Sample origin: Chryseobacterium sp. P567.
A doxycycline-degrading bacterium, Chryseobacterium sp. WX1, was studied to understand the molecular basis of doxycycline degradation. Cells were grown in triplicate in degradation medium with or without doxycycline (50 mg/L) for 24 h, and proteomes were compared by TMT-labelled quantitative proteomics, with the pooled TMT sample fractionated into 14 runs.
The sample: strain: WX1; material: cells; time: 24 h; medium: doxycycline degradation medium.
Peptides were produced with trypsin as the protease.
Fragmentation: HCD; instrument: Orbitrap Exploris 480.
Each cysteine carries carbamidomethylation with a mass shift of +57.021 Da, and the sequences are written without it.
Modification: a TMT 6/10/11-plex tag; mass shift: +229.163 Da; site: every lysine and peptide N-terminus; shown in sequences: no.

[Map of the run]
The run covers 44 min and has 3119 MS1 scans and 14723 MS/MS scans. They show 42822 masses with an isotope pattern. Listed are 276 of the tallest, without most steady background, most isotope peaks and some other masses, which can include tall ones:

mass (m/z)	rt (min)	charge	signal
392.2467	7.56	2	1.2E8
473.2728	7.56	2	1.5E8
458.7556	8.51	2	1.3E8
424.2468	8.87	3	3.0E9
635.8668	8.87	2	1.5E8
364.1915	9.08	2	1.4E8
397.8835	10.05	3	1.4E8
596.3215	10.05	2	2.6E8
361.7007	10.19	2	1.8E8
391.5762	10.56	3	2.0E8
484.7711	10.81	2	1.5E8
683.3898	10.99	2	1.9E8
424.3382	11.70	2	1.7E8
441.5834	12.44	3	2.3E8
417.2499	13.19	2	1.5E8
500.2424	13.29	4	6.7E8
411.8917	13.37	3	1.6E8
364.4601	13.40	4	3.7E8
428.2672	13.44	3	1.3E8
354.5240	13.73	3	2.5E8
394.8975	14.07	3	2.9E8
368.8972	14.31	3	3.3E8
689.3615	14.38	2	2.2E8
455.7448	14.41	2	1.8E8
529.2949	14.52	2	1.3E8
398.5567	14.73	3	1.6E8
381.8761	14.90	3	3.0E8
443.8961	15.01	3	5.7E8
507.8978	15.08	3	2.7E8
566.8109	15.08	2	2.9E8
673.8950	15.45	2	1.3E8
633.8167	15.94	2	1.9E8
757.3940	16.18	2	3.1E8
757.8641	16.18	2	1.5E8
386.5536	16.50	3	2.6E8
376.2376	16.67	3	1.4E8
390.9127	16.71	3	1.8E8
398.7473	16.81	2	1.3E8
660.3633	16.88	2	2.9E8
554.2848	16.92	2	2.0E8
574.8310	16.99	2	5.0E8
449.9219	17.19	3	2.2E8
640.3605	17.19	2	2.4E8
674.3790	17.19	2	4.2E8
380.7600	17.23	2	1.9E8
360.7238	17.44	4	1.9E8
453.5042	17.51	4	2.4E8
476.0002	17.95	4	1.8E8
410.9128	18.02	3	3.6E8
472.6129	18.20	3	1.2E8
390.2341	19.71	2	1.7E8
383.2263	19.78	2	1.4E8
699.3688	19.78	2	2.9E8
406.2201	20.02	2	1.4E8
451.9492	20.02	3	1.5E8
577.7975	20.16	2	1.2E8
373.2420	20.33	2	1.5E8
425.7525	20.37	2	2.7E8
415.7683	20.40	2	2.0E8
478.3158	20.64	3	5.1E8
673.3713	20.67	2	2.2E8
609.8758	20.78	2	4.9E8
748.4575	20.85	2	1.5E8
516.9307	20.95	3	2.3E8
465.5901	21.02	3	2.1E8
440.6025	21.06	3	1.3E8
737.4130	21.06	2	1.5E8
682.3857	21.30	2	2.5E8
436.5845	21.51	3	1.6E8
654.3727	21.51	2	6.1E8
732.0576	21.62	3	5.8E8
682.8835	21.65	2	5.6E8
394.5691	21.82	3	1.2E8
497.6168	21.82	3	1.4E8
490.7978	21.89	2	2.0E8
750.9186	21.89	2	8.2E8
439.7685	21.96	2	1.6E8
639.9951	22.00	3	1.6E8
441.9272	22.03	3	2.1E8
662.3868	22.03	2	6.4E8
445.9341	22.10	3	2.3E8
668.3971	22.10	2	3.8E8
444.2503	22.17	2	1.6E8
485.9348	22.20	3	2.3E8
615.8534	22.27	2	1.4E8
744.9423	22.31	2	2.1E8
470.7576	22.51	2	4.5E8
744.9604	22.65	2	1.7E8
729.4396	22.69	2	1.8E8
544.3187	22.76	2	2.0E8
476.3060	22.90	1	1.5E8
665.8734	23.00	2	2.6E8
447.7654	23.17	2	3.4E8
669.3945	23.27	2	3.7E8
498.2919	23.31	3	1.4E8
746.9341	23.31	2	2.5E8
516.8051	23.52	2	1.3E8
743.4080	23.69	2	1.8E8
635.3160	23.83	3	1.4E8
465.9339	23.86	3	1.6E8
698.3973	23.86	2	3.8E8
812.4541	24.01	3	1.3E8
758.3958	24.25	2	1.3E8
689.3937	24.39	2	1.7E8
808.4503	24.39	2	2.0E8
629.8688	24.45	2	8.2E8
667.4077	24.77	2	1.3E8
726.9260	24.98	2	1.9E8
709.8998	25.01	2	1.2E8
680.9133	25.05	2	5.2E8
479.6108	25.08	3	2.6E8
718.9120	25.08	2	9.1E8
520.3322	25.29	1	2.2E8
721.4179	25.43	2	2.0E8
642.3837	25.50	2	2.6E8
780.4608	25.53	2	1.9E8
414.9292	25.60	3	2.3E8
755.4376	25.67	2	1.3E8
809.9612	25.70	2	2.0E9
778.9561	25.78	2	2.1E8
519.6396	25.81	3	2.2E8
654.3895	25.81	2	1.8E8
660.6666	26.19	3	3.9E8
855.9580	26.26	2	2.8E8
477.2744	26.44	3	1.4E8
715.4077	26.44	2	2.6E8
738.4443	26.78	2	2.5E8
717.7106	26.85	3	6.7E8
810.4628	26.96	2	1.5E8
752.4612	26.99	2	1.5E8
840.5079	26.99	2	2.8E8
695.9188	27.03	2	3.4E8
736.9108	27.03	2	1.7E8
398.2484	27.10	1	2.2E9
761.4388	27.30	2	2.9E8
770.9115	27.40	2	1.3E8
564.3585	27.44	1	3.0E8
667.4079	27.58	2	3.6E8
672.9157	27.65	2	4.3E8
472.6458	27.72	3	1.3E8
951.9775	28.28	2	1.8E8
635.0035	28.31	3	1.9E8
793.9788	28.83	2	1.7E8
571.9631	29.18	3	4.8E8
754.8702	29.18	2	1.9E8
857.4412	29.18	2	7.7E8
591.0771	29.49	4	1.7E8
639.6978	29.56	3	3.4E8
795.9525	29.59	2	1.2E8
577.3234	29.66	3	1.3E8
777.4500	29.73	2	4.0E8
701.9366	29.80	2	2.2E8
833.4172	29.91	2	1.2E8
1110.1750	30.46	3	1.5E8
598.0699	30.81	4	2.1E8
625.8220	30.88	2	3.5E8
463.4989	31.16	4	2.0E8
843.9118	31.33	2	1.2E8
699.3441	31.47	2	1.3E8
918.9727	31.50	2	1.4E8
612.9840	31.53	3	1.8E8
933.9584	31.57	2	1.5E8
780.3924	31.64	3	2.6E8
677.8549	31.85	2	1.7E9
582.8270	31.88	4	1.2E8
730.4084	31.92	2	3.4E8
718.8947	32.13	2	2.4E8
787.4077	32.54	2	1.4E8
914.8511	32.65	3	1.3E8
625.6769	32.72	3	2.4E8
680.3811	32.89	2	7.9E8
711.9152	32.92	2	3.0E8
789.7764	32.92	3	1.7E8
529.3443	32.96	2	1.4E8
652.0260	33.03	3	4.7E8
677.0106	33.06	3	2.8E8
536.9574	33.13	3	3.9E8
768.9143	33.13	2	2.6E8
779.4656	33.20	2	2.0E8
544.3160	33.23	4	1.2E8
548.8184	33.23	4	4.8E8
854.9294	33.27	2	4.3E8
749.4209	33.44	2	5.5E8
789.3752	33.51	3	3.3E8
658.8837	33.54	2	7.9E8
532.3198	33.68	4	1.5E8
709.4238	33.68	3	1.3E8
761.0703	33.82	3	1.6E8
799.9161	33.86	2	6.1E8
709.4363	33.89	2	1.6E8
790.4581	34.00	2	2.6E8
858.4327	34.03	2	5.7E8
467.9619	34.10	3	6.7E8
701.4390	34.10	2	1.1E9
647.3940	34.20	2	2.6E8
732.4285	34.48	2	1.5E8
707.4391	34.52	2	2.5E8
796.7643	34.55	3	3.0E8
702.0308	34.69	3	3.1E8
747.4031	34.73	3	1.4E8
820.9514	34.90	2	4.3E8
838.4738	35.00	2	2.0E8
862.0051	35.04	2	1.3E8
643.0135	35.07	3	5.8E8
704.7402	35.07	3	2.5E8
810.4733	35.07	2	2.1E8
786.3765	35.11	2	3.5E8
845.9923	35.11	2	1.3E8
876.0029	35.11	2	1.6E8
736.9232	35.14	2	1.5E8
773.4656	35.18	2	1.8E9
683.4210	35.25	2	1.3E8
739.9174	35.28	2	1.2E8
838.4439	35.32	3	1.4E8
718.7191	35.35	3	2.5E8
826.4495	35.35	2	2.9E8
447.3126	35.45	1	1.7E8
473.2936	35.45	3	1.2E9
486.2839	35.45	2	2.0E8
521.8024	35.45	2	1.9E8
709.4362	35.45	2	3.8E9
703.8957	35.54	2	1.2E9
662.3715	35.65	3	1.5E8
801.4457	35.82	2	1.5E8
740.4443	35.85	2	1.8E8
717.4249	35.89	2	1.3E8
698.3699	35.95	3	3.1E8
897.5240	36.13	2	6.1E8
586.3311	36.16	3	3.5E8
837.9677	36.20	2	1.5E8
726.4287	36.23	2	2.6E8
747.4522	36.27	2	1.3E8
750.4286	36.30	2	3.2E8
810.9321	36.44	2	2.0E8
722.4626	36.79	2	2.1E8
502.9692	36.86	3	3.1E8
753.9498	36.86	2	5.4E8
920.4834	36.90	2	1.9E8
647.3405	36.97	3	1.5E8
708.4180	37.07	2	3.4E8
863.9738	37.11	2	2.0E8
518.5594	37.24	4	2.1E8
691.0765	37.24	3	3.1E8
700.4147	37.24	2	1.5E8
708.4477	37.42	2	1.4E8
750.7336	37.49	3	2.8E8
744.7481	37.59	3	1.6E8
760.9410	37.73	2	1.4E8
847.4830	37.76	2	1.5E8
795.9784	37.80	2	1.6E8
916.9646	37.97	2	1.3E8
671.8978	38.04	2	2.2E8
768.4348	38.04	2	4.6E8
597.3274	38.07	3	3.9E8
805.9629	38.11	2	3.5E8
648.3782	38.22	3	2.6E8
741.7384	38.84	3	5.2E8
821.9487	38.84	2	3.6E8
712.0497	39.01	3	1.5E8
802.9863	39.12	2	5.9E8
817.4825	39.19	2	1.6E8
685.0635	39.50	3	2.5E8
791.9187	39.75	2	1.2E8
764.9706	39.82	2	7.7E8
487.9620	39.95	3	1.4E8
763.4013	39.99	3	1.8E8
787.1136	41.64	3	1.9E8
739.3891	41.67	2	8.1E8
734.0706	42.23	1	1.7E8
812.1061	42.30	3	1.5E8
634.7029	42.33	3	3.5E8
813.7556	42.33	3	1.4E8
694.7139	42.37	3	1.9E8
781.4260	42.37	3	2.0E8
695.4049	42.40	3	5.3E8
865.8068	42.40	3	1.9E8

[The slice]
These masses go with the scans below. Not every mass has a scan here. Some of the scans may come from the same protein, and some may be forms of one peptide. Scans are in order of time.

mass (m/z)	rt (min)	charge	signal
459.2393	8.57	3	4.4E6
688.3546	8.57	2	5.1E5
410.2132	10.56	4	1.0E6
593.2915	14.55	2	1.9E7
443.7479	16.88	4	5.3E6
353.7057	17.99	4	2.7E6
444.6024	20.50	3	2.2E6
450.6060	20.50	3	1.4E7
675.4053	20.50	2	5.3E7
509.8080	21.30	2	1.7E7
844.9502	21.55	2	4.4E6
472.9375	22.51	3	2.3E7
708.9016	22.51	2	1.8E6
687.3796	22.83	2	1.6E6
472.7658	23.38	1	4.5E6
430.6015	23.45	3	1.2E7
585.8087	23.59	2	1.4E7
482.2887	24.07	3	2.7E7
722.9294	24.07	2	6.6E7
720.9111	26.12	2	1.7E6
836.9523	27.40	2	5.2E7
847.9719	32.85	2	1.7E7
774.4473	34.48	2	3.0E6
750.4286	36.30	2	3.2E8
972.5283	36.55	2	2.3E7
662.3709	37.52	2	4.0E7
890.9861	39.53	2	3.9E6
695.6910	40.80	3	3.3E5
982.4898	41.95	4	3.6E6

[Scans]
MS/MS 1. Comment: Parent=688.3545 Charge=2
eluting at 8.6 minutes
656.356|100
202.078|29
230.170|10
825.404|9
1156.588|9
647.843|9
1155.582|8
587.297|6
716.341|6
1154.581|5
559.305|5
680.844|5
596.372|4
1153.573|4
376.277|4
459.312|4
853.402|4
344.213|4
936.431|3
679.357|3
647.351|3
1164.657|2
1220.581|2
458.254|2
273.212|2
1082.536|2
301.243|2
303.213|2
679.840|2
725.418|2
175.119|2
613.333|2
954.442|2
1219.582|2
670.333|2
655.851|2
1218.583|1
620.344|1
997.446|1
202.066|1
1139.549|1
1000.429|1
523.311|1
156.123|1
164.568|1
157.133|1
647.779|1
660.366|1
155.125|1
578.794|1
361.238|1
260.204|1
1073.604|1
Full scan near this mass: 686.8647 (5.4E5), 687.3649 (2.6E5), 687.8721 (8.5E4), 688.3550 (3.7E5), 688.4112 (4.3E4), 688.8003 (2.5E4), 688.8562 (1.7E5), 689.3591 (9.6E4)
Peaks accounted for: y1 376.277, y2 523.311, y3 660.366, b1 344.213, b2 458.254, b3 587.297, b4 716.341, b5 853.402, b6 1000.429, y2-CH4SO 459.312, y3-CH4SO 596.372, y4-CH4SO 725.418, b6-CH4SO 936.431, a3 559.305, a5 825.404, precursor-CH4SO 2+ 656.356, precursor-H2O 2+ 679.357, precursor-NH3 2+ 679.840, tag ion 230.170
Suggested sequence: NNEEHM[Oxidation]K
Match confidence: 90%
Source protein: Bifunctional purine biosynthesis protein PurH (purH, A0AAD0YSB6, Chryseobacterium indologenes)

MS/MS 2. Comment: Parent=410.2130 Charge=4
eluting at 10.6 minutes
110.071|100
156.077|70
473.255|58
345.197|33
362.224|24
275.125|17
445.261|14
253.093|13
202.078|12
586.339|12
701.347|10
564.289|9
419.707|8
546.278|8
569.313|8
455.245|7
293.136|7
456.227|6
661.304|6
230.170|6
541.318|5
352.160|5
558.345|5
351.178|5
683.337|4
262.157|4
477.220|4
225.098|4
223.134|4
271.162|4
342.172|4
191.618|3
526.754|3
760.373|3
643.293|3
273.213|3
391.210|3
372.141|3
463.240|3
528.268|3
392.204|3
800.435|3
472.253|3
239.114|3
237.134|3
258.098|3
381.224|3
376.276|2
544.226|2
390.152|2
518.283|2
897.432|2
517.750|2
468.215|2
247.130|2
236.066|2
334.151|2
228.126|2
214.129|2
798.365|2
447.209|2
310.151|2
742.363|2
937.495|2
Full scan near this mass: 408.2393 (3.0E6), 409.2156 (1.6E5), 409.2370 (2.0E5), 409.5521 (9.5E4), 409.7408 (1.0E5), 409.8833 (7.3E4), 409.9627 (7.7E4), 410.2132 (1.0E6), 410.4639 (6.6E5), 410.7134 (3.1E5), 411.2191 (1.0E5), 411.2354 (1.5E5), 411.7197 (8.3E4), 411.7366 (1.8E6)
Peaks accounted for: y1 156.077, y2 293.136, y3 392.204, y4 463.240, y5 564.289, y6 701.347, y6 2+ 351.178, y7 2+ 419.707, y8 2+ 477.220, y9 2+ 526.754, b1 345.197, b2 473.255, b3 586.339, b5 800.435, b6 937.495, y2-H2O 275.125, y5-H2O 546.278, y6-H2O 683.337, y6-H2O 2+ 342.172, y8-H2O 2+ 468.215, y9-H2O 2+ 517.750, b2-H2O 455.245, b2-NH3 456.227, b3-NH3 569.313, a2 445.261, a3 558.345, int(DH-CO) 225.098, int(VH) 237.134, int(HT) 239.114, int(DH) 253.093, int(HTA) 310.151, int(VDH) 352.160, int(DHH) 390.152, int(HHTA) 447.209, immonium H 110.071, tag ion 230.170
Suggested sequence: DQLVDHHTAVHH
Match confidence: 99%
Source protein: Fe-S cluster assembly protein SufD (sufD, A0A411DU65, Chryseobacterium indologenes)

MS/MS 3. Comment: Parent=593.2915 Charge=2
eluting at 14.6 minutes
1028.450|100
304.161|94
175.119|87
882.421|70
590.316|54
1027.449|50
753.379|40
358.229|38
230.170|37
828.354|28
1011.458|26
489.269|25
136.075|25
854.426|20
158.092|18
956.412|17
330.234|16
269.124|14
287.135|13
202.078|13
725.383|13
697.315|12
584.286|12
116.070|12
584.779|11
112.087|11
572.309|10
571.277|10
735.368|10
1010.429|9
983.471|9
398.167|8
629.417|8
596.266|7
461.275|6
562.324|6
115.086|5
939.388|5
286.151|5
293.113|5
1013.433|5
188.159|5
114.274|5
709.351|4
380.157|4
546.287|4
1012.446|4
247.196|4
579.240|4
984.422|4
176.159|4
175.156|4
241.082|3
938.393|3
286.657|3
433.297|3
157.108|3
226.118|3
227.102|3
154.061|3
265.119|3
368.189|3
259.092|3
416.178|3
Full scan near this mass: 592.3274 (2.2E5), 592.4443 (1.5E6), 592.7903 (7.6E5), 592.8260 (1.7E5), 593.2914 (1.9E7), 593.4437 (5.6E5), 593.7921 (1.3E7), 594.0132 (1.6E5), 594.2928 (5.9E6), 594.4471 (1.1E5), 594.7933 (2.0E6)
Peaks accounted for: y1 175.119, y2 304.161, y4 596.266, y5 697.315, y6 828.354, b1 358.229, b2 489.269, b3 590.316, b4 753.379, b5 882.421, b6 1011.458, y1-H2O 157.108, y1-NH3 158.092, y2-H2O 286.151, y2-NH3 287.135, y3-NH3 416.178, y4-NH3 579.240, b3-H2O 572.309, b4-H2O 735.368, a1 330.234, a2 461.275, a3 562.324, a4 725.383, a5 854.426, a6 983.471, precursor-H2O 2+ 584.286, precursor-NH3 2+ 584.779, int(EE-H2O) 241.082, int(EE) 259.092, int(TY) 265.119, int(YE) 293.113, immonium R-NH3 112.087, immonium Y 136.075, tag ion 230.170
Suggested sequence: QMTYEER
Match confidence: 99%
Source protein: Uncharacterized protein (EU348_07125, A0A411DKT2, Chryseobacterium indologenes)

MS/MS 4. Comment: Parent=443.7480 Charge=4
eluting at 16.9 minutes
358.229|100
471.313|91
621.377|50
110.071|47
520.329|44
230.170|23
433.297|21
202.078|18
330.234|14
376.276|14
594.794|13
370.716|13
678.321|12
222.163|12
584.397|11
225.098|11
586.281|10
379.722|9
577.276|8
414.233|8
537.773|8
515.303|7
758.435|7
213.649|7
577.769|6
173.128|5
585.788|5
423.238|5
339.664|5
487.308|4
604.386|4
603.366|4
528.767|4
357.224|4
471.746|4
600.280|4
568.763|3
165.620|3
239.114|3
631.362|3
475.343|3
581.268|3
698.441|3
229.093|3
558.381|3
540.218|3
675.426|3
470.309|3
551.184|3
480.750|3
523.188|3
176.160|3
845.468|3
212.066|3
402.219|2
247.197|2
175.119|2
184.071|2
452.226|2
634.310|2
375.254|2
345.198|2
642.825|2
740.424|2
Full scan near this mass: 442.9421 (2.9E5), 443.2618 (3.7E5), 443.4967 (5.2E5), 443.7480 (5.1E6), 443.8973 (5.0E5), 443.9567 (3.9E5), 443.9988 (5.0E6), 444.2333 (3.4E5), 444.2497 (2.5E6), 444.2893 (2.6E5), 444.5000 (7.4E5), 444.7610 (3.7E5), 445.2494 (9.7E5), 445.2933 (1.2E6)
Peaks accounted for: y1 376.276, y2 433.297, y3 520.329, y4 621.377, y5 758.435, y5 2+ 379.722, y6 845.468, y6 2+ 423.238, y7 2+ 480.750, y8 2+ 537.773, y9 2+ 594.794, b1 358.229, b2 471.313, b3 584.397, b4 698.441, y4-H2O 603.366, y5-H2O 740.424, y5-H2O 2+ 370.716, y6-H2O 2+ 414.233, y7-H2O 2+ 471.746, y8-H2O 2+ 528.767, y9-H2O 2+ 585.788, y9-NH3 2+ 586.281, y10-NH3 2+ 642.825, a1 330.234, int(SH) 225.098, int(NN) 229.093, int(HT) 239.114, immonium H 110.071, tag ion 230.170
Suggested sequence: QILNNDSHTSGK
Match confidence: 99%
Source protein: YfhO family protein (EU348_03905, A0A411DJ04, Chryseobacterium indologenes)

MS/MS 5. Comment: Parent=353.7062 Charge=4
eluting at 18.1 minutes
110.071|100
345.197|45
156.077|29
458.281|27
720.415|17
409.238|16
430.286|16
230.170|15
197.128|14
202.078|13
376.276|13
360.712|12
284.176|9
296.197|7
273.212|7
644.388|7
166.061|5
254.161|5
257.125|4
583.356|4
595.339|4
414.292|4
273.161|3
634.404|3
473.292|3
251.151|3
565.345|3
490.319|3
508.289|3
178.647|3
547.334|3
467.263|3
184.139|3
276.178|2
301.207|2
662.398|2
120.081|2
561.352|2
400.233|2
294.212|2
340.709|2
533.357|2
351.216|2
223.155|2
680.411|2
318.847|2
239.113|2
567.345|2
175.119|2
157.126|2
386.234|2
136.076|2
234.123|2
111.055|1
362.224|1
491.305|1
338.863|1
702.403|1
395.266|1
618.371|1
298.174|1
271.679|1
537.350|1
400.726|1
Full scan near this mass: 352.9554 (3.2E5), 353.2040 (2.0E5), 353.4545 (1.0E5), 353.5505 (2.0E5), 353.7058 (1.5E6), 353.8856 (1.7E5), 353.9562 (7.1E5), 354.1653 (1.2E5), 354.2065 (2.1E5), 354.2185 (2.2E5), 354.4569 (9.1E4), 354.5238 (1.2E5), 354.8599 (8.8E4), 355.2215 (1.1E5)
Peaks accounted for: y1 156.077, y2 257.125, y4 467.263, y6 720.415, y6 2+ 360.712, y7 2+ 409.238, y7 3+ 273.161, y8 3+ 318.847, b1 345.197, b2 458.281, b3 595.339, b3 2+ 298.174, y2-H2O 239.113, y6-H2O 702.403, y7-H2O 2+ 400.233, y7-NH3 2+ 400.726, a2 430.286, a3 567.345, int(IH-CO) 223.155, int(IH) 251.151, int(PR) 254.161, int(PPR) 351.216, int(PPRPL) 561.352, int(PRPLT) 565.345, int(PPRPLT) 662.398, immonium H 110.071, tag ion 230.170
Suggested sequence: DIHPPRPLTH
Match confidence: 99%
Source protein: Bifunctional nuclease family protein (EG352_04235, A0AAD1DTR3, Chryseobacterium indologenes)

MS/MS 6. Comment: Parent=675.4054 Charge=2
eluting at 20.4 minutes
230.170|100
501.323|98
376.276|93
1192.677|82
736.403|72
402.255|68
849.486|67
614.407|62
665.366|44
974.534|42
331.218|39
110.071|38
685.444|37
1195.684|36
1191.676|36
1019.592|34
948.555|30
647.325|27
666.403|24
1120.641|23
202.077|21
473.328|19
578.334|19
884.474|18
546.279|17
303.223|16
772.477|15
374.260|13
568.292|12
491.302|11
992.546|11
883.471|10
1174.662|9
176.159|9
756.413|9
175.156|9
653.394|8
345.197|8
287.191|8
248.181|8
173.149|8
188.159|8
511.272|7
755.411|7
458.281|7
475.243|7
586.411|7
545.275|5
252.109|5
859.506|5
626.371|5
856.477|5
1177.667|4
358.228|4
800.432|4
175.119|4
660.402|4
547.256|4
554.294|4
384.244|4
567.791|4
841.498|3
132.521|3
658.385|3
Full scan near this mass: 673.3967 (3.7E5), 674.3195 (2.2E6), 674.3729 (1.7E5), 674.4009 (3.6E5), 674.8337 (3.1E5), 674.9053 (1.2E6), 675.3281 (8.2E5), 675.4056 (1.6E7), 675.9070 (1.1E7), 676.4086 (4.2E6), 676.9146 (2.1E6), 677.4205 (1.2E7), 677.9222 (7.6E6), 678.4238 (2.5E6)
Peaks accounted for: y1 376.276, y2 491.302, y3 578.334, y4 665.366, y5 736.403, y6 849.486, y7 948.555, y8 1019.592, b1 331.218, b2 402.255, b3 501.323, b4 614.407, b5 685.444, b6 772.477, b7 859.506, b8 974.534, b2-H2O 384.244, b7-H2O 841.498, a1 303.223, a2 374.260, a3 473.328, a4 586.411, precursor-H2O 2+ 666.403, tag ion 230.170
Suggested sequence: TAVIASSDK
Match confidence: 99%
Source protein: YfhO family protein (EU348_03905, A0A411DJ04, Chryseobacterium indologenes)

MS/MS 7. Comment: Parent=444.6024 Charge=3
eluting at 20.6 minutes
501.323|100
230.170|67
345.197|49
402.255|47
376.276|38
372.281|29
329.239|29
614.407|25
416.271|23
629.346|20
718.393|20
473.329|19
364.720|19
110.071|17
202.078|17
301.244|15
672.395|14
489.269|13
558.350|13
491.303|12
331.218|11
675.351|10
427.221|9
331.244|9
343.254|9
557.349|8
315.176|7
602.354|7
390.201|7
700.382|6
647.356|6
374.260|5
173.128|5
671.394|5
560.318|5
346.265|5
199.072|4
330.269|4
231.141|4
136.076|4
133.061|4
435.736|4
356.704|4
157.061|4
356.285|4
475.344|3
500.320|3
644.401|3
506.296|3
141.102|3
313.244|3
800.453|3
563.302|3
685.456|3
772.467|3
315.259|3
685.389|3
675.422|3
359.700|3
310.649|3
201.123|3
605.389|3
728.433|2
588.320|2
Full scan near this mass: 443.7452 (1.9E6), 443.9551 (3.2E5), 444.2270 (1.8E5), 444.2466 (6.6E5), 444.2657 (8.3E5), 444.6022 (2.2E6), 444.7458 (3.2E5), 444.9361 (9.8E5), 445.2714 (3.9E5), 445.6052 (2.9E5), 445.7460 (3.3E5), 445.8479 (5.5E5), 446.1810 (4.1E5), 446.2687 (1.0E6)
Compared with scan 6, the neutral mass is about 18.01 Da lighter. Recurring here: scan 6's b1, b2, b3, b4, y1 and y2. Moved by the same mass: scan 6's y3 to 560.318, y4 to 647.356, y5 to 718.393.
Peaks accounted for: y1 376.276, y2 491.303, y3 560.318, y4 647.356, y5 718.393, y5 2+ 359.700, b1 331.218, b2 402.255, b3 501.323, b4 614.407, y4-H2O 629.346, y4-H2O 2+ 315.176, y5-H2O 700.382, a2 374.260, a3 473.329, int(SS[Dehydrated]) 157.061, tag ion 230.170
Suggested sequence: TAVIASS[Dehydrated]DK
Match confidence: 80%
Competing matches: TAVIAS[Dehydrated]SDK 10%
Same sequence; the site is what is uncertain.
Source protein: YfhO family protein (EU348_03905, A0A411DJ04, Chryseobacterium indologenes)

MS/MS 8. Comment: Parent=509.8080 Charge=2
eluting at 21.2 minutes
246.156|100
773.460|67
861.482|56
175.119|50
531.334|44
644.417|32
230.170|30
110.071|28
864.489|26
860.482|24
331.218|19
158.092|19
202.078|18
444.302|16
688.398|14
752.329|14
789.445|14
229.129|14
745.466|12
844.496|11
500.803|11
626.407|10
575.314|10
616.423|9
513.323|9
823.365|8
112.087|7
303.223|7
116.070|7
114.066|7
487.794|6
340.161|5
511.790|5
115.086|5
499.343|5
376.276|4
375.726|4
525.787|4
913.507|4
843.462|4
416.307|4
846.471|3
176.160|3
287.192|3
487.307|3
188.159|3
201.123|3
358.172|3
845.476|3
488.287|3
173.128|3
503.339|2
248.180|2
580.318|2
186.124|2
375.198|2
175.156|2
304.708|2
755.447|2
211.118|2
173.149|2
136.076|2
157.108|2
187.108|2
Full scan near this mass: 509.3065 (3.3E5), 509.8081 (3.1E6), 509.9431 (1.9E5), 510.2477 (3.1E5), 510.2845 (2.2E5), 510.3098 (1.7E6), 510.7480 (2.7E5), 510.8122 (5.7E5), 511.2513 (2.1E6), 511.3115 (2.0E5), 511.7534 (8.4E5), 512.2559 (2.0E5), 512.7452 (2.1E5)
Peaks accounted for: y1 175.119, y2 246.156, y3 375.198, y4 488.287, y5 575.314, y6 688.398, b1 331.218, b2 444.302, b3 531.334, b4 644.417, b5 773.460, b6 844.496, y1-H2O 157.108, y1-NH3 158.092, y2-NH3 229.129, y3-NH3 358.172, b3-H2O 513.323, b4-H2O 626.407, b5-H2O 755.447, a1 303.223, a2 416.307, a3 503.339, a4 616.423, a5 745.466, precursor-H2O 2+ 500.803, int(LS-CO) 173.128, int(LS) 201.123, immonium R-NH3 112.087, tag ion 230.170
Suggested sequence: TLSIEAR
Match confidence: 50%
Competing matches: TISIEAR 50%
I/L variants: identical fragment masses.
Source protein: a variant or close relative of 3,4-dihydroxy-2-butanone 4-phosphate synthase (ribB, A0A1Z3W4Q5, Chryseobacterium indologenes)

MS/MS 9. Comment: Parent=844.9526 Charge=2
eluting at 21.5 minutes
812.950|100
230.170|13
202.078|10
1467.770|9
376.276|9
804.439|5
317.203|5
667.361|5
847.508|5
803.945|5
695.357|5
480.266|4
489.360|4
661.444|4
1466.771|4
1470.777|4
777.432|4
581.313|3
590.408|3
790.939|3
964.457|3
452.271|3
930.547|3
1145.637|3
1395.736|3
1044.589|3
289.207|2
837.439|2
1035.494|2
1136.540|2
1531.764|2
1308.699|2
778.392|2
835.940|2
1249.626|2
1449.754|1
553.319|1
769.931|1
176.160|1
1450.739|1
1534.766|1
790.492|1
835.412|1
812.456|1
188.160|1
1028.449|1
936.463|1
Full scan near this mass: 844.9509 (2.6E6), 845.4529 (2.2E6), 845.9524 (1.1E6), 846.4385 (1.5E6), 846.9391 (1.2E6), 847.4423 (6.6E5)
Peaks accounted for: y1 376.276, y2 489.360, y3 590.408, y4 661.444, y5 790.492, y6 847.508, b1 317.203, b2 480.266, b3 581.313, b4 695.357, b7 1028.449, y7-CH4SO 930.547, y8-CH4SO 1044.589, y9-CH4SO 1145.637, y10-CH4SO 1308.699, b5-CH4SO 778.392, b6-CH4SO 835.412, b7-CH4SO 964.457, b8-CH4SO 1035.494, b9-CH4SO 1136.540, b10-CH4SO 1249.626, a1 289.207, a2 452.271, a3 553.319, a4 667.361, precursor-CH4SO 2+ 812.950, precursor-H2O 2+ 835.940, tag ion 230.170
Suggested sequence: SYTNM[Oxidation]GEATLK
Match confidence: 99%
Source protein: Carboxypeptidase regulatory-like domain-containing protein (EU348_17620, A0A411DRC8, Chryseobacterium indologenes)

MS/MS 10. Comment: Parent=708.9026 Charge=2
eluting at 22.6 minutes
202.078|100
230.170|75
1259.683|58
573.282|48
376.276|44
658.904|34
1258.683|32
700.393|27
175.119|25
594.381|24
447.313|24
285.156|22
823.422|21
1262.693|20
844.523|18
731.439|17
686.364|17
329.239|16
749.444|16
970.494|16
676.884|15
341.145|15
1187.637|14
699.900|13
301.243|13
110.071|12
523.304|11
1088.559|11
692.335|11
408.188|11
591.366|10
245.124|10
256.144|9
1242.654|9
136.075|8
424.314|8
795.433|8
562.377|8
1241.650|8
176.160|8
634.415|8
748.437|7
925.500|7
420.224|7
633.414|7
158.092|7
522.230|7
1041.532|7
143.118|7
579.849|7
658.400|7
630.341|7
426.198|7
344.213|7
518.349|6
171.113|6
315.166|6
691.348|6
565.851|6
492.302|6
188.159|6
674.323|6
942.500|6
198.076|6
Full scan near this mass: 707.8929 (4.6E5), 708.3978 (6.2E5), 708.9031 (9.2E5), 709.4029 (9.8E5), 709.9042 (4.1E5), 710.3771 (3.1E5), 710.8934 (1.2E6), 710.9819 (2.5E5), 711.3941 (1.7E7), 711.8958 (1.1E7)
Peaks accounted for: y1 376.276, y2 447.313, y3 594.381, y4 731.439, y5 844.523, b1 344.213, b3 573.282, b4 686.364, b5 823.422, b6 970.494, b7 1041.532, a5 795.433, a6 942.500, precursor-H2O 2+ 699.900, precursor-NH3 2+ 700.393, immonium H 110.071, tag ion 230.170
Suggested sequence: NNDLHFAK
Match confidence: 99%
Source protein: Aminopeptidase (EU348_06565, A0A411DTV5, Chryseobacterium indologenes)

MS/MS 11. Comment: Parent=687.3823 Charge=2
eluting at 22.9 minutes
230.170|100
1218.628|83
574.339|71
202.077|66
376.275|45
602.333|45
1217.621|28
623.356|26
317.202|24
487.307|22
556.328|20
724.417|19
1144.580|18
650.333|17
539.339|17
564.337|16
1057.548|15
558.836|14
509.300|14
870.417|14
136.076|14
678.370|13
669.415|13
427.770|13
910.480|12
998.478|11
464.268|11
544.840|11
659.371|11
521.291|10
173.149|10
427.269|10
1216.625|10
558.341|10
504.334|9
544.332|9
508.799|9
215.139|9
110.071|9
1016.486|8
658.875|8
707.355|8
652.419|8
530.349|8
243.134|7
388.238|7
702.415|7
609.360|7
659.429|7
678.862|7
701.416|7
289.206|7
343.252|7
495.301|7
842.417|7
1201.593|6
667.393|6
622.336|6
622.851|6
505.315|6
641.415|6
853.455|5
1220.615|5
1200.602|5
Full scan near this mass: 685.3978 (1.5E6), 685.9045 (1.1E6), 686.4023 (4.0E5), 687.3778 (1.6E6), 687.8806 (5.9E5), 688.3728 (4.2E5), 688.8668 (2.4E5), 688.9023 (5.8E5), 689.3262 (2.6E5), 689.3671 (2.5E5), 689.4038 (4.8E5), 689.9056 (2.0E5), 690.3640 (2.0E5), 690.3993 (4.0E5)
Peaks accounted for: y1 376.275, y2 504.334, y3 667.393, y4 724.417, y5 853.455, y6 910.480, y7 1057.548, b1 317.202, b2 464.268, b3 521.291, b4 650.333, b5 707.355, b6 870.417, b7 998.478, y2-NH3 487.307, a1 289.206, a4 622.336, a6 842.417, precursor-H2O 2+ 678.370, precursor-NH3 2+ 678.862, immonium Y 136.076, tag ion 230.170
Suggested sequence: SFGEGYQK
Match confidence: 90%
Source protein: Esterase family protein (EU348_10560, A0A411DMK2, Chryseobacterium indologenes)

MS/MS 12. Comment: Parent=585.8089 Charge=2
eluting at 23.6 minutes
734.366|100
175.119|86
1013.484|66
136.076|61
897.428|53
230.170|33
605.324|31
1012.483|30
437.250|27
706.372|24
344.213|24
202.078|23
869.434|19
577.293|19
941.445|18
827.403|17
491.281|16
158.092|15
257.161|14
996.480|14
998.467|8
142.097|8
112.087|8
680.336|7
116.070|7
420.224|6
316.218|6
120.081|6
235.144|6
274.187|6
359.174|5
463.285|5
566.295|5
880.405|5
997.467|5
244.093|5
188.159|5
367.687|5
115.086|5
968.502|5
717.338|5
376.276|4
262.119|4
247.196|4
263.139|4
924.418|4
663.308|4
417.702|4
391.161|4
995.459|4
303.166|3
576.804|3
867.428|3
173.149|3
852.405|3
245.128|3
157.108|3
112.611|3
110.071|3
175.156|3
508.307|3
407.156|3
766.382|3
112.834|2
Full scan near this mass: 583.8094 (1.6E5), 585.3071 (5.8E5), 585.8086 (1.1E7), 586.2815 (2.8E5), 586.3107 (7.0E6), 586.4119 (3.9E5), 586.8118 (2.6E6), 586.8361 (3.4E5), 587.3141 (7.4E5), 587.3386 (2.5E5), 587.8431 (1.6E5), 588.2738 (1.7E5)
Peaks accounted for: y1 175.119, y2 274.187, y3 437.250, y4 566.295, y5 680.336, y6 827.403, b1 344.213, b2 491.281, b3 605.324, b4 734.366, b5 897.428, y1-H2O 157.108, y1-NH3 158.092, y2-NH3 257.161, y3-NH3 420.224, y5-NH3 663.308, b4-NH3 717.338, b5-NH3 880.405, a1 316.218, a2 463.285, a4 706.372, a5 869.434, precursor-H2O 2+ 576.804, precursor-NH3 2+ 577.293, int(YV-CO) 235.144, int(NE) 244.093, int(FN) 262.119, int(YV) 263.139, int(FNE) 391.161, int(NEY) 407.156, immonium R-NH3 112.087, immonium F 120.081, immonium Y 136.076, tag ion 230.170
Suggested sequence: NFNEYVR
Match confidence: 99%
Source protein: Glucosidase (EG352_17545, A0A4U8VZU3, Chryseobacterium indologenes)

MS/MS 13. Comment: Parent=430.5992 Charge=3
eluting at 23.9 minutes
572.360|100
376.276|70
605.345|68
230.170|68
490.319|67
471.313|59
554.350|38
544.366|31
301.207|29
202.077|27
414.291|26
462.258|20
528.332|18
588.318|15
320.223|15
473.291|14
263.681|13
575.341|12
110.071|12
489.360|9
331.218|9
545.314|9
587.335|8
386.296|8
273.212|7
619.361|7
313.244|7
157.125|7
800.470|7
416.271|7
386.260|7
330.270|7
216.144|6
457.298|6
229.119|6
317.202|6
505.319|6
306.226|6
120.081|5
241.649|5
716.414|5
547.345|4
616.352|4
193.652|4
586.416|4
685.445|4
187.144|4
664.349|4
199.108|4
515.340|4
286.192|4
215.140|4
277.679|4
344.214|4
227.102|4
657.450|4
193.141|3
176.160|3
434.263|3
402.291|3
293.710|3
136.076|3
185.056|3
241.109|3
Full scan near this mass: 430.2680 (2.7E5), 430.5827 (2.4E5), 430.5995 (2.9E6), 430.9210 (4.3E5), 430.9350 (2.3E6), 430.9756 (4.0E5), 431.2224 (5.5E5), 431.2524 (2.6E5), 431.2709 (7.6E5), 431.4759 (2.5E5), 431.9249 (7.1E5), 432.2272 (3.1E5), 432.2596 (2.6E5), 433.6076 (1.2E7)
Peaks accounted for: y1 376.276, y2 490.319, y3 605.345, b1 301.207, b2 414.291, b3 471.313, b4 572.360, b5 685.445, b6 800.470, y2-NH3 473.291, y3-H2O 587.335, y3-NH3 588.318, b4-H2O 554.350, a1 273.212, a2 386.296, a4 544.366, a5 657.450, int(TI-CO) 187.144, int(TI) 215.140, int(ID) 229.119, tag ion 230.170
Suggested sequence: AIGTIDNK
Match confidence: 99%
Source protein: YfhO family protein (EU348_03905, A0A411DJ04, Chryseobacterium indologenes)

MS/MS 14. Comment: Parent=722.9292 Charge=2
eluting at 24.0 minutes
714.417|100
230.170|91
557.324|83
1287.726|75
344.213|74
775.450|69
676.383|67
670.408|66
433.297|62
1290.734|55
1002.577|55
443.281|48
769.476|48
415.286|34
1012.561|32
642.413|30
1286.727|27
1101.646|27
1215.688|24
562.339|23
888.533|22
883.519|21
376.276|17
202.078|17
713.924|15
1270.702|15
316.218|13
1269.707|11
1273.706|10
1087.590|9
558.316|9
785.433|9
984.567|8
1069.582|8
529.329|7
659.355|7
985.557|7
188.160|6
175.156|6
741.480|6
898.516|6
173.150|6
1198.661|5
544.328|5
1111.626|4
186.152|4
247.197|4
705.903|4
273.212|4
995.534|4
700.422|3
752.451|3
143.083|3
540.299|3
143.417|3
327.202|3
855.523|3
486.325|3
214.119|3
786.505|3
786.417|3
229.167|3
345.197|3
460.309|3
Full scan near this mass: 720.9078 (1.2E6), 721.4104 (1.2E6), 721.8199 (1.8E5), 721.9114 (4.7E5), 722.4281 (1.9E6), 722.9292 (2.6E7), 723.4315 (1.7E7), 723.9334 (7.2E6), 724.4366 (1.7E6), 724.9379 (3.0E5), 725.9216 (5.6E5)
Peaks accounted for: y1 376.276, y2 433.297, y3 562.339, y4 676.383, y5 775.450, y6 888.533, y7 1002.577, y8 1101.646, b1 344.213, b2 443.281, b3 557.324, b4 670.408, b5 769.476, b6 883.519, b7 1012.561, b8 1069.582, y3-H2O 544.328, y4-NH3 659.355, y7-H2O 984.567, y7-NH3 985.557, b3-NH3 540.299, b5-NH3 752.451, b7-NH3 995.534, a1 316.218, a2 415.286, a3 529.329, a4 642.413, a5 741.480, a6 855.523, precursor-H2O 2+ 713.924, precursor-NH3 2+ 714.417, int(VN) 214.119, int(VNI) 327.202, tag ion 230.170
Suggested sequence: NVNIVNEGK
Match confidence: 99%
Source protein: Dihydroorotase (EU348_19890, A0A411DSK7, Chryseobacterium indologenes)

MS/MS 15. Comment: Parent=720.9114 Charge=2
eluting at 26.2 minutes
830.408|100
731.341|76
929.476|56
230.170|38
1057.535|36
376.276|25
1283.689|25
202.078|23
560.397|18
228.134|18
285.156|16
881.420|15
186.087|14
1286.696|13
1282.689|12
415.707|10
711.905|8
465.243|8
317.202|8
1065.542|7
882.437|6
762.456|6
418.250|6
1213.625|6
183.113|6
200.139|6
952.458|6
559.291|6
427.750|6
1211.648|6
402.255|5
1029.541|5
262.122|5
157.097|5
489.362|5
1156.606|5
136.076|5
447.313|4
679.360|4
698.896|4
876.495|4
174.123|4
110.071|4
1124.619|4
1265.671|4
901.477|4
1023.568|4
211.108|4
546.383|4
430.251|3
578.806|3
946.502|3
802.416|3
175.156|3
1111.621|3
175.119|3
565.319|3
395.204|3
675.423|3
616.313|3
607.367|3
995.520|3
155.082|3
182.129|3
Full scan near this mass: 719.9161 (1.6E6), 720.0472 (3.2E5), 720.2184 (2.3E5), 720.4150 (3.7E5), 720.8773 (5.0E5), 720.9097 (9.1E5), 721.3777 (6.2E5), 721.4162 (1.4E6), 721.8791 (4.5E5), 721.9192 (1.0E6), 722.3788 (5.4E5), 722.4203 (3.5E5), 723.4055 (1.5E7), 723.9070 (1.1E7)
Peaks accounted for: y1 376.276, y2 489.362, y3 560.397, y4 675.423, y5 762.456, y6 876.495, y7 1023.568, y8 1124.619, b1 317.202, b2 418.250, b3 565.319, b4 679.360, b6 881.420, b7 952.458, b8 1065.542, precursor-H2O 2+ 711.905, tag ion 230.170
Suggested sequence: STFNSDALK
Match confidence: 99%
Source protein: TonB-dependent receptor (EU348_07005, A0A411DKP0, Chryseobacterium indologenes)

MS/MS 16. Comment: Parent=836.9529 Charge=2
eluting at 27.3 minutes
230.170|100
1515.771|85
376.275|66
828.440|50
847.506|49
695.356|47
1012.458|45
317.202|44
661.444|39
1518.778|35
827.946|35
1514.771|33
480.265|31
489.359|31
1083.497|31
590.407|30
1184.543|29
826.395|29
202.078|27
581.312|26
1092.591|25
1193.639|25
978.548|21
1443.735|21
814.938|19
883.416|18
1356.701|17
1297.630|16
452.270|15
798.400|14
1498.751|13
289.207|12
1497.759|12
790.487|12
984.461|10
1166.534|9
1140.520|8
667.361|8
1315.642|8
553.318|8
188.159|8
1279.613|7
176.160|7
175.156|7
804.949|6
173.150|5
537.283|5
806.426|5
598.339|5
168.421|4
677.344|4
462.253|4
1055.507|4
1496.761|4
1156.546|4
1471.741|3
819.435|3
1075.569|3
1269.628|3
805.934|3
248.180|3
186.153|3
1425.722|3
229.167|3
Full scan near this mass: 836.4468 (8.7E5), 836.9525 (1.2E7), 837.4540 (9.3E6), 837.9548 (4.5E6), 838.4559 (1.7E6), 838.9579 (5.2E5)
Relative to scan 9, the neutral mass is about 16.00 Da lighter. The peaks in common include scan 9's b3, b4, y1, y2, y3, y4, y5 and y6. Moved by the same mass: that scan's b7 to 1012.458.
Peaks accounted for: y1 376.275, y2 489.359, y3 590.407, y4 661.444, y5 790.487, y6 847.506, y7 978.548, y8 1092.591, y9 1193.639, y10 1356.701, b1 317.202, b2 480.265, b3 581.312, b4 695.356, b5 826.395, b6 883.416, b7 1012.458, b8 1083.497, b9 1184.543, b10 1297.630, y8-NH3 1075.569, b2-H2O 462.253, b4-H2O 677.344, b9-H2O 1166.534, b10-H2O 1279.613, a1 289.207, a2 452.270, a3 553.318, a4 667.361, a5 798.400, a7 984.461, a8 1055.507, a9 1156.546, a10 1269.628, precursor-H2O 2+ 827.946, precursor-NH3 2+ 828.440, tag ion 230.170
Suggested sequence: SYTNMGEATLK
Match confidence: 99%
Source protein: Carboxypeptidase regulatory-like domain-containing protein (EU348_17620, A0A411DRC8, Chryseobacterium indologenes)

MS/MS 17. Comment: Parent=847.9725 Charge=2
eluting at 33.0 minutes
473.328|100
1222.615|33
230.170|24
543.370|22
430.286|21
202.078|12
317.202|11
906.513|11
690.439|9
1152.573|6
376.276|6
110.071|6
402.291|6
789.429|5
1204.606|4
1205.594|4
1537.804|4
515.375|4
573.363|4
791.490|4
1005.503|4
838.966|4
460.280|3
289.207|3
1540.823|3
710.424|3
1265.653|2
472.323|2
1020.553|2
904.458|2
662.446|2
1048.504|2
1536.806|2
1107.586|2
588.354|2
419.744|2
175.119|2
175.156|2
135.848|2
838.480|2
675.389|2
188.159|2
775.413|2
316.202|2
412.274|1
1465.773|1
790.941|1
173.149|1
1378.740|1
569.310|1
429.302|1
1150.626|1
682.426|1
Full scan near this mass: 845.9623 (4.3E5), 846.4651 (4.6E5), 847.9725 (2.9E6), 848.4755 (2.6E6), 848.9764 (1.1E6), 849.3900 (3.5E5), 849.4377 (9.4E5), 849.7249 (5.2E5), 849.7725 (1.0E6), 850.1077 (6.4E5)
Peaks accounted for: y1 376.276, y2 473.328, y3 588.354, y4 675.389, y5 789.429, y6 904.458, y7 1005.503, y8 1152.573, y9 1265.653, y10 1378.740, b1 317.202, b2 430.286, b3 543.370, b4 690.439, b5 791.490, b6 906.513, b7 1020.553, b8 1107.586, b9 1222.615, b2-H2O 412.274, b9-H2O 1204.606, b9-NH3 1205.594, a1 289.207, a2 402.291, a3 515.375, a4 662.446, precursor-H2O 2+ 838.966, tag ion 230.170
Suggested sequence: SLIFTDNSDPK
Match confidence: 99%
Source protein: SH3 domain-containing protein (EU348_03785, A0A411DJ95, Chryseobacterium indologenes)

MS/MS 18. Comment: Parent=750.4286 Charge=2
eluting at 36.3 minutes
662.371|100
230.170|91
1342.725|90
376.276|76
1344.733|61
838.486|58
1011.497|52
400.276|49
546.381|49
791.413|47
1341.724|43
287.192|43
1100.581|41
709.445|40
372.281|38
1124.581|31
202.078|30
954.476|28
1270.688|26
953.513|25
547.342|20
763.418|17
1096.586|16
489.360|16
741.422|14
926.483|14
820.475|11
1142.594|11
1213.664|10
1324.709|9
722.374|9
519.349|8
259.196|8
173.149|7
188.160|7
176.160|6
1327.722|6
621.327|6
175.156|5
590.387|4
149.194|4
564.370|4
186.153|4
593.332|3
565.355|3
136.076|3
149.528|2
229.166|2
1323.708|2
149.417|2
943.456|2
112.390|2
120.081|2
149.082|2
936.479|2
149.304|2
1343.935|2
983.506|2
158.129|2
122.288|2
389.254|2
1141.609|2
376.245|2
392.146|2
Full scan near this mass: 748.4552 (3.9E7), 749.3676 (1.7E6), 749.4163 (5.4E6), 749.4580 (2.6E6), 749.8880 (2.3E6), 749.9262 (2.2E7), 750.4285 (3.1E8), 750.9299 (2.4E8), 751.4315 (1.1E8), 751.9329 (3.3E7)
Peaks accounted for: y1 376.276, y2 489.360, y3 546.381, y4 709.445, y5 838.486, y6 953.513, y7 1100.581, y8 1213.664, b1 287.192, b2 400.276, b3 547.342, b4 662.371, b5 791.413, b6 954.476, b7 1011.497, b8 1124.581, y5-H2O 820.475, a1 259.196, a2 372.281, a3 519.349, a5 763.418, a6 926.483, a7 983.506, a8 1096.586, precursor-H2O 2+ 741.422, int(FDE) 392.146, immonium F 120.081, immonium Y 136.076, tag ion 230.170
Suggested sequence: GIFDEYGIK
Match confidence: 99%
Source protein: Uncharacterized protein (EU348_08135, A0A411DL87, Chryseobacterium indologenes)

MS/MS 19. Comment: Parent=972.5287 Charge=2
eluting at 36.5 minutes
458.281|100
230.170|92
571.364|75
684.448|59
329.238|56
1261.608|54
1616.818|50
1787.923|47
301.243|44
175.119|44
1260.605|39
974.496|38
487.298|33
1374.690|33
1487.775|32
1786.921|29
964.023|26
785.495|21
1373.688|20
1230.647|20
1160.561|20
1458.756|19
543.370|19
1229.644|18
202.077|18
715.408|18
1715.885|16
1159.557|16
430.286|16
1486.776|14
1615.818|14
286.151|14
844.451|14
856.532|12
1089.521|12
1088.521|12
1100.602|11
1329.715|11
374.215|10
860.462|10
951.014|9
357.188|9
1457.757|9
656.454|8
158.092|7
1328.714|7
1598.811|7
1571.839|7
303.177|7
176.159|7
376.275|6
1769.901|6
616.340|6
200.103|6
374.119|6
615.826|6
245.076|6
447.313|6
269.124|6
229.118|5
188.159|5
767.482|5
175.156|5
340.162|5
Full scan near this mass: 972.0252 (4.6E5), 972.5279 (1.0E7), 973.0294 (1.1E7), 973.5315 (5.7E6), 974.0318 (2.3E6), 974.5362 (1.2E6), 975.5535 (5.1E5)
Peaks accounted for: y1 175.119, y2 303.177, y3 374.215, y4 487.298, y5 616.340, y6 715.408, y7 844.451, y9 1088.521, y10 1159.557, y11 1260.605, y12 1373.688, y13 1486.776, y14 1615.818, b1 329.238, b2 458.281, b3 571.364, b4 684.448, b5 785.495, b6 856.532, b8 1100.602, b9 1229.644, b10 1328.714, b11 1457.757, y1-NH3 158.092, y2-NH3 286.151, y3-NH3 357.188, b5-H2O 767.482, a1 301.243, a2 430.286, a3 543.370, a4 656.454, int(AQ) 200.103, int(EV) 229.118, int(DE) 245.076, int(DEE) 374.119, tag ion 230.170, y9 13C 1089.521, y10 13C 1160.561, b9 13C 1230.647, y11 13C 1261.608, b10 13C 1329.715, y12 13C 1374.690
Suggested sequence: VELITADEEVELAQR
Match confidence: 99%
Source protein: RpoD (rpoD, Q5ICN6, Chryseobacterium indologenes)

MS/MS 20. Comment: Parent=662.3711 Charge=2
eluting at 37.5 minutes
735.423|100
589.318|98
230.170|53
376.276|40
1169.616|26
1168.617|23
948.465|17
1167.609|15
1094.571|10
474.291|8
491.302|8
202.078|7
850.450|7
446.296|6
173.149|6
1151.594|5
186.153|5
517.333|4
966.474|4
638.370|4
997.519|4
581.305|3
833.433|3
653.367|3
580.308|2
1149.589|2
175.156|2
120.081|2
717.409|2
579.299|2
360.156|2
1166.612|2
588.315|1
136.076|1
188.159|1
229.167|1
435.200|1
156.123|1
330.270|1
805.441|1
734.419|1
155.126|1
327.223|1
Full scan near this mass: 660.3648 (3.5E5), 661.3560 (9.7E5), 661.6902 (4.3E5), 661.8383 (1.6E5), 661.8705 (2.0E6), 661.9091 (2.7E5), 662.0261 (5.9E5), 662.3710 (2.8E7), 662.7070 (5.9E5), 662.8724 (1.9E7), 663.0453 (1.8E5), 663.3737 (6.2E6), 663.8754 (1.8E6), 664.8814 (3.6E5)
Peaks accounted for: y1 376.276, y2 491.302, y3 638.370, y4 735.423, y5 850.450, y6 997.519, b1 327.223, b2 474.291, b3 589.318, b5 833.433, b6 948.465, y4-H2O 717.409, a2 446.296, a5 805.441, precursor-H2O 2+ 653.367, int(FDP) 360.156, immonium F 120.081, tag ion 230.170
Suggested sequence: PFDPFDK
Match confidence: 99%
Source protein: TonB-dependent receptor (EU348_15540, A0A411DU58, Chryseobacterium indologenes)

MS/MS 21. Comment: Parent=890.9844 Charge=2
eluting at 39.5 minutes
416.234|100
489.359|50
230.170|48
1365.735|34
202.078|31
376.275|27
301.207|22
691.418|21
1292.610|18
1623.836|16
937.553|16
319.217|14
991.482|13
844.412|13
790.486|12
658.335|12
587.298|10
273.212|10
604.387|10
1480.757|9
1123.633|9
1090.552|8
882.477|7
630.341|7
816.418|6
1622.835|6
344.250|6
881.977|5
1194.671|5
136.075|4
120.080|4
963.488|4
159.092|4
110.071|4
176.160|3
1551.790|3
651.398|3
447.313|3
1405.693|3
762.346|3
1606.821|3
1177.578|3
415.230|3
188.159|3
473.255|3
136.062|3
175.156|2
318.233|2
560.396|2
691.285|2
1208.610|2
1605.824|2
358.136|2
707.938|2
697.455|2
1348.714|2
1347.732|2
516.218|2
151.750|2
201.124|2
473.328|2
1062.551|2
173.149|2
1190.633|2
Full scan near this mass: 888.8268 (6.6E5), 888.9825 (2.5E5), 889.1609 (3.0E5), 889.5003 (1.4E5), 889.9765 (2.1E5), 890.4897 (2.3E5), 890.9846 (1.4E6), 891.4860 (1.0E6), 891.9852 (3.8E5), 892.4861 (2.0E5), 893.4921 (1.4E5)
Peaks accounted for: y1 376.275, y2 489.359, y3 604.387, y4 691.418, y5 790.486, y6 937.553, y7 1123.633, y8 1194.671, y10 1365.735, y11 1480.757, b1 301.207, b2 416.234, b3 473.255, b4 587.298, b5 658.335, b6 844.412, b7 991.482, b8 1090.552, b9 1177.578, b10 1292.610, b11 1405.693, y10-H2O 1347.732, y10-NH3 1348.714, a1 273.212, a5 630.341, a6 816.418, a7 963.488, a8 1062.551, precursor-H2O 2+ 881.977, precursor-NH3 2+ 882.477, int(N[Deamidated]GNA) 358.136, immonium F 120.080, immonium W 159.092, tag ion 230.170
Suggested sequence: AN[Deamidated]GNAWFVSDLK
Match confidence: 99%
Source protein: YfhO family protein (EU348_03905, A0A411DJ04, Chryseobacterium indologenes)

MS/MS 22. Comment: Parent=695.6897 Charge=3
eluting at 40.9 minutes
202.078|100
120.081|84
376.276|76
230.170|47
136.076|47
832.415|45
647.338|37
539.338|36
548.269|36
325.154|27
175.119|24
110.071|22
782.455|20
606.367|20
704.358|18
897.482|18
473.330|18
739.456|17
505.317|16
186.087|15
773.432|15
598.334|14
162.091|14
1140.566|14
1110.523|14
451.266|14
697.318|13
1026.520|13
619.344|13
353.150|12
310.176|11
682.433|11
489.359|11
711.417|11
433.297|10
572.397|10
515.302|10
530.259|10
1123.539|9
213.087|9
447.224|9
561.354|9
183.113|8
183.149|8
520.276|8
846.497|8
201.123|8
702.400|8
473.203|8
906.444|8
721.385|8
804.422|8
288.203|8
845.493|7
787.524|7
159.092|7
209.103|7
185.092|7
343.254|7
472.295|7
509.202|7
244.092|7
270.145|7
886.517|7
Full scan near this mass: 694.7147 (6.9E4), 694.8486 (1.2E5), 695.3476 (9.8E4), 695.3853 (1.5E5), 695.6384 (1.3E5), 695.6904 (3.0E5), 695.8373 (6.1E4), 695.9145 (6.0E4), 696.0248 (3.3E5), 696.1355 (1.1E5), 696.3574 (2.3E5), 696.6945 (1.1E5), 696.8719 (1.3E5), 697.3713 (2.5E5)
Peaks accounted for: y1 175.119, y2 288.203, y3 451.266, y4 598.334, y5 711.417, y6 782.455, y7 897.482, y8 1026.520, y9 1140.566, b2 447.224, b3 548.269, b4 647.338, b5 704.358, b6 832.415, y9-NH3 1123.539, b3-H2O 530.259, a3 520.276, a4 619.344, a6 804.422, immonium F 120.081, immonium Y 136.076, tag ion 230.170
Suggested sequence: GCTVGQLNEDALFYLR
Match confidence: 99%
Source protein: Fe-S cluster assembly protein SufD (sufD, A0A411DU65, Chryseobacterium indologenes)

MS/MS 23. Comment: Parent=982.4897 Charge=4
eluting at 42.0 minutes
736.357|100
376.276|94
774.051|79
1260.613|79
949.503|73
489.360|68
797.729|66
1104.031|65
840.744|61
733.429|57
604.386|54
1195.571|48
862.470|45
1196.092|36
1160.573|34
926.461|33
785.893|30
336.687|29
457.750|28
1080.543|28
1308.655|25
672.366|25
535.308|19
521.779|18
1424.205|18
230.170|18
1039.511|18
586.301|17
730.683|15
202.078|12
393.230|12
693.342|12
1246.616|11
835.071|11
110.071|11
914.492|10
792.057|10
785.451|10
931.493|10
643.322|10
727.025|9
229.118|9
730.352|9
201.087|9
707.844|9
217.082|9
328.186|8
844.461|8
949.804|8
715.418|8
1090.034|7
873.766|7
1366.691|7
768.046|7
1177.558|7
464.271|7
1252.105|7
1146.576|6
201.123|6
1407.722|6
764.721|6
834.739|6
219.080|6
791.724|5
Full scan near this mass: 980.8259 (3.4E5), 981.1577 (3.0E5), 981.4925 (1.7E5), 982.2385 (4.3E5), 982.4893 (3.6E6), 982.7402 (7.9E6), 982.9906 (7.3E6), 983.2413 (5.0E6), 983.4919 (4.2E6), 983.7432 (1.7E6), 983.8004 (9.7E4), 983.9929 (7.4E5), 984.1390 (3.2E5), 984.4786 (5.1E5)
Peaks accounted for: y1 376.276, y2 489.360, y3 604.386, y4 733.429, y5 862.470, y6 949.503, y7 1080.543, y8 1195.571, y9 1308.655, y10 1407.722, b2 464.271, b3 535.308, b4 672.366, b4 2+ 336.687, b5 785.451, b5 2+ 393.230, b6 914.492, b6 2+ 457.750, b7 2+ 521.779, b8 2+ 586.301, b9 2+ 643.322, b10 2+ 707.844, b11 2+ 785.893, b14 2+ 926.461, b16 2+ 1039.511, b16 3+ 693.342, b17 2+ 1104.031, b17 3+ 736.357, b18 2+ 1160.573, b18 3+ 774.051, b19 2+ 1196.092, b19 3+ 797.729, b20 2+ 1260.613, b20 3+ 840.744, b21 3+ 873.766, b22 2+ 1366.691, b23 2+ 1424.205, b23 3+ 949.804, y4-H2O 715.418, y5-H2O 844.461, y6-H2O 931.493, y8-H2O 1177.558, b20-NH3 2+ 1252.105, int(AE) 201.087, int(EV-CO) 201.123, int(SE) 217.082, int(MS) 219.080, int(EV) 229.118, int(VLD) 328.186, immonium H 110.071, tag ion 230.170
Suggested sequence: AYAHLEQENERPPSPEELAEVLDMSEEDIK
Match confidence: 99%
Source protein: RpoD (rpoD, Q5ICN6, Chryseobacterium indologenes)

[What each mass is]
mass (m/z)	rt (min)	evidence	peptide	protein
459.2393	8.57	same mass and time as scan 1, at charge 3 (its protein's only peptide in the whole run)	NNEEHM[Oxidation]K	purH (rests on one peptide)
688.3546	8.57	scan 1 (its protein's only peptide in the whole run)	NNEEHM[Oxidation]K	purH (rests on one peptide)
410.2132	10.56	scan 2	DQLVDHHTAVHH	sufD
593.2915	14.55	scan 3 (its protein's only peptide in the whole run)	QMTYEER	Uncharacterized protein (A0A411DKT2) (rests on one peptide)
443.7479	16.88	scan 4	QILNNDSHTSGK	YfhO family protein (A0A411DJ04)
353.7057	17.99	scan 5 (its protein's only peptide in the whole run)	DIHPPRPLTH	Bifunctional nuclease family protein (A0AAD1DTR3) (rests on one peptide)
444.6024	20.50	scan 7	TAVIASS[Dehydrated]DK (site uncertain)	YfhO family protein (A0A411DJ04)
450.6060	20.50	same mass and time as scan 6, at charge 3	TAVIASSDK	YfhO family protein (A0A411DJ04)
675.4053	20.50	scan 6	TAVIASSDK	YfhO family protein (A0A411DJ04)
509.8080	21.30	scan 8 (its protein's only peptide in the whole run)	TLSIEAR (I or L uncertain)	a variant or close relative of ribB (rests on one peptide)
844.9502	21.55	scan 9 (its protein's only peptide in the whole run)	SYTNM[Oxidation]GEATLK	Carboxypeptidase regulatory-like domain-containing protein (A0A411DRC8) (rests on one peptide)
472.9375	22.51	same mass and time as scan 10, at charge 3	NNDLHFAK	Aminopeptidase (A0A411DTV5)
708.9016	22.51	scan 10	NNDLHFAK	Aminopeptidase (A0A411DTV5)
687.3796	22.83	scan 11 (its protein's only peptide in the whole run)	SFGEGYQK	Esterase family protein (A0A411DMK2) (rests on one peptide)
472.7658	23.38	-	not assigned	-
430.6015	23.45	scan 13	AIGTIDNK	YfhO family protein (A0A411DJ04)
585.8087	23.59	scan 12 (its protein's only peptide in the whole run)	NFNEYVR	Glucosidase (A0A4U8VZU3) (rests on one peptide)
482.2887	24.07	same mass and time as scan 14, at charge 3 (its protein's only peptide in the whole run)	NVNIVNEGK	Dihydroorotase (A0A411DSK7) (rests on one peptide)
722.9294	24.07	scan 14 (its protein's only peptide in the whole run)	NVNIVNEGK	Dihydroorotase (A0A411DSK7) (rests on one peptide)
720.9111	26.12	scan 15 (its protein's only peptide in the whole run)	STFNSDALK	TonB-dependent receptor (A0A411DKP0) (rests on one peptide)
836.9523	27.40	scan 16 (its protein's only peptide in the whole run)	SYTNMGEATLK	Carboxypeptidase regulatory-like domain-containing protein (A0A411DRC8) (rests on one peptide)
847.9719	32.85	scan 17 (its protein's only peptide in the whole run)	SLIFTDNSDPK	SH3 domain-containing protein (A0A411DJ95) (rests on one peptide)
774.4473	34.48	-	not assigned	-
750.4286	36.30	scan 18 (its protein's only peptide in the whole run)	GIFDEYGIK	Uncharacterized protein (A0A411DL87) (rests on one peptide)
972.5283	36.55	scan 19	VELITADEEVELAQR	rpoD
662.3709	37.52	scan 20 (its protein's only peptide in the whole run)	PFDPFDK	TonB-dependent receptor (A0A411DU58) (rests on one peptide)
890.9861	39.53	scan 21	AN[Deamidated]GNAWFVSDLK	YfhO family protein (A0A411DJ04)
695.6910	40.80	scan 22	GCTVGQLNEDALFYLR	sufD
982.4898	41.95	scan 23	AYAHLEQENERPPSPEELAEVLDMSEEDIK	rpoD

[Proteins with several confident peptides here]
- Scans 2 and 22: 2 peptides of Fe-S cluster assembly protein SufD (sufD, A0A411DU65, Chryseobacterium indologenes). These scans cover residues 290-301 and 372-387 of its 435 residues.
- Scans 4, 6, 7, 13 and 21: 4 peptides of YfhO family protein (EU348_03905, A0A411DJ04, Chryseobacterium indologenes). These scans cover residues 257-268, 680-691, 702-709 and 711-719 of its 846 residues.
- Scans 19 and 23: 2 peptides of RpoD (rpoD, Q5ICN6, Chryseobacterium indologenes). These scans cover residues 28-42 and 141-170 of its 288 residues.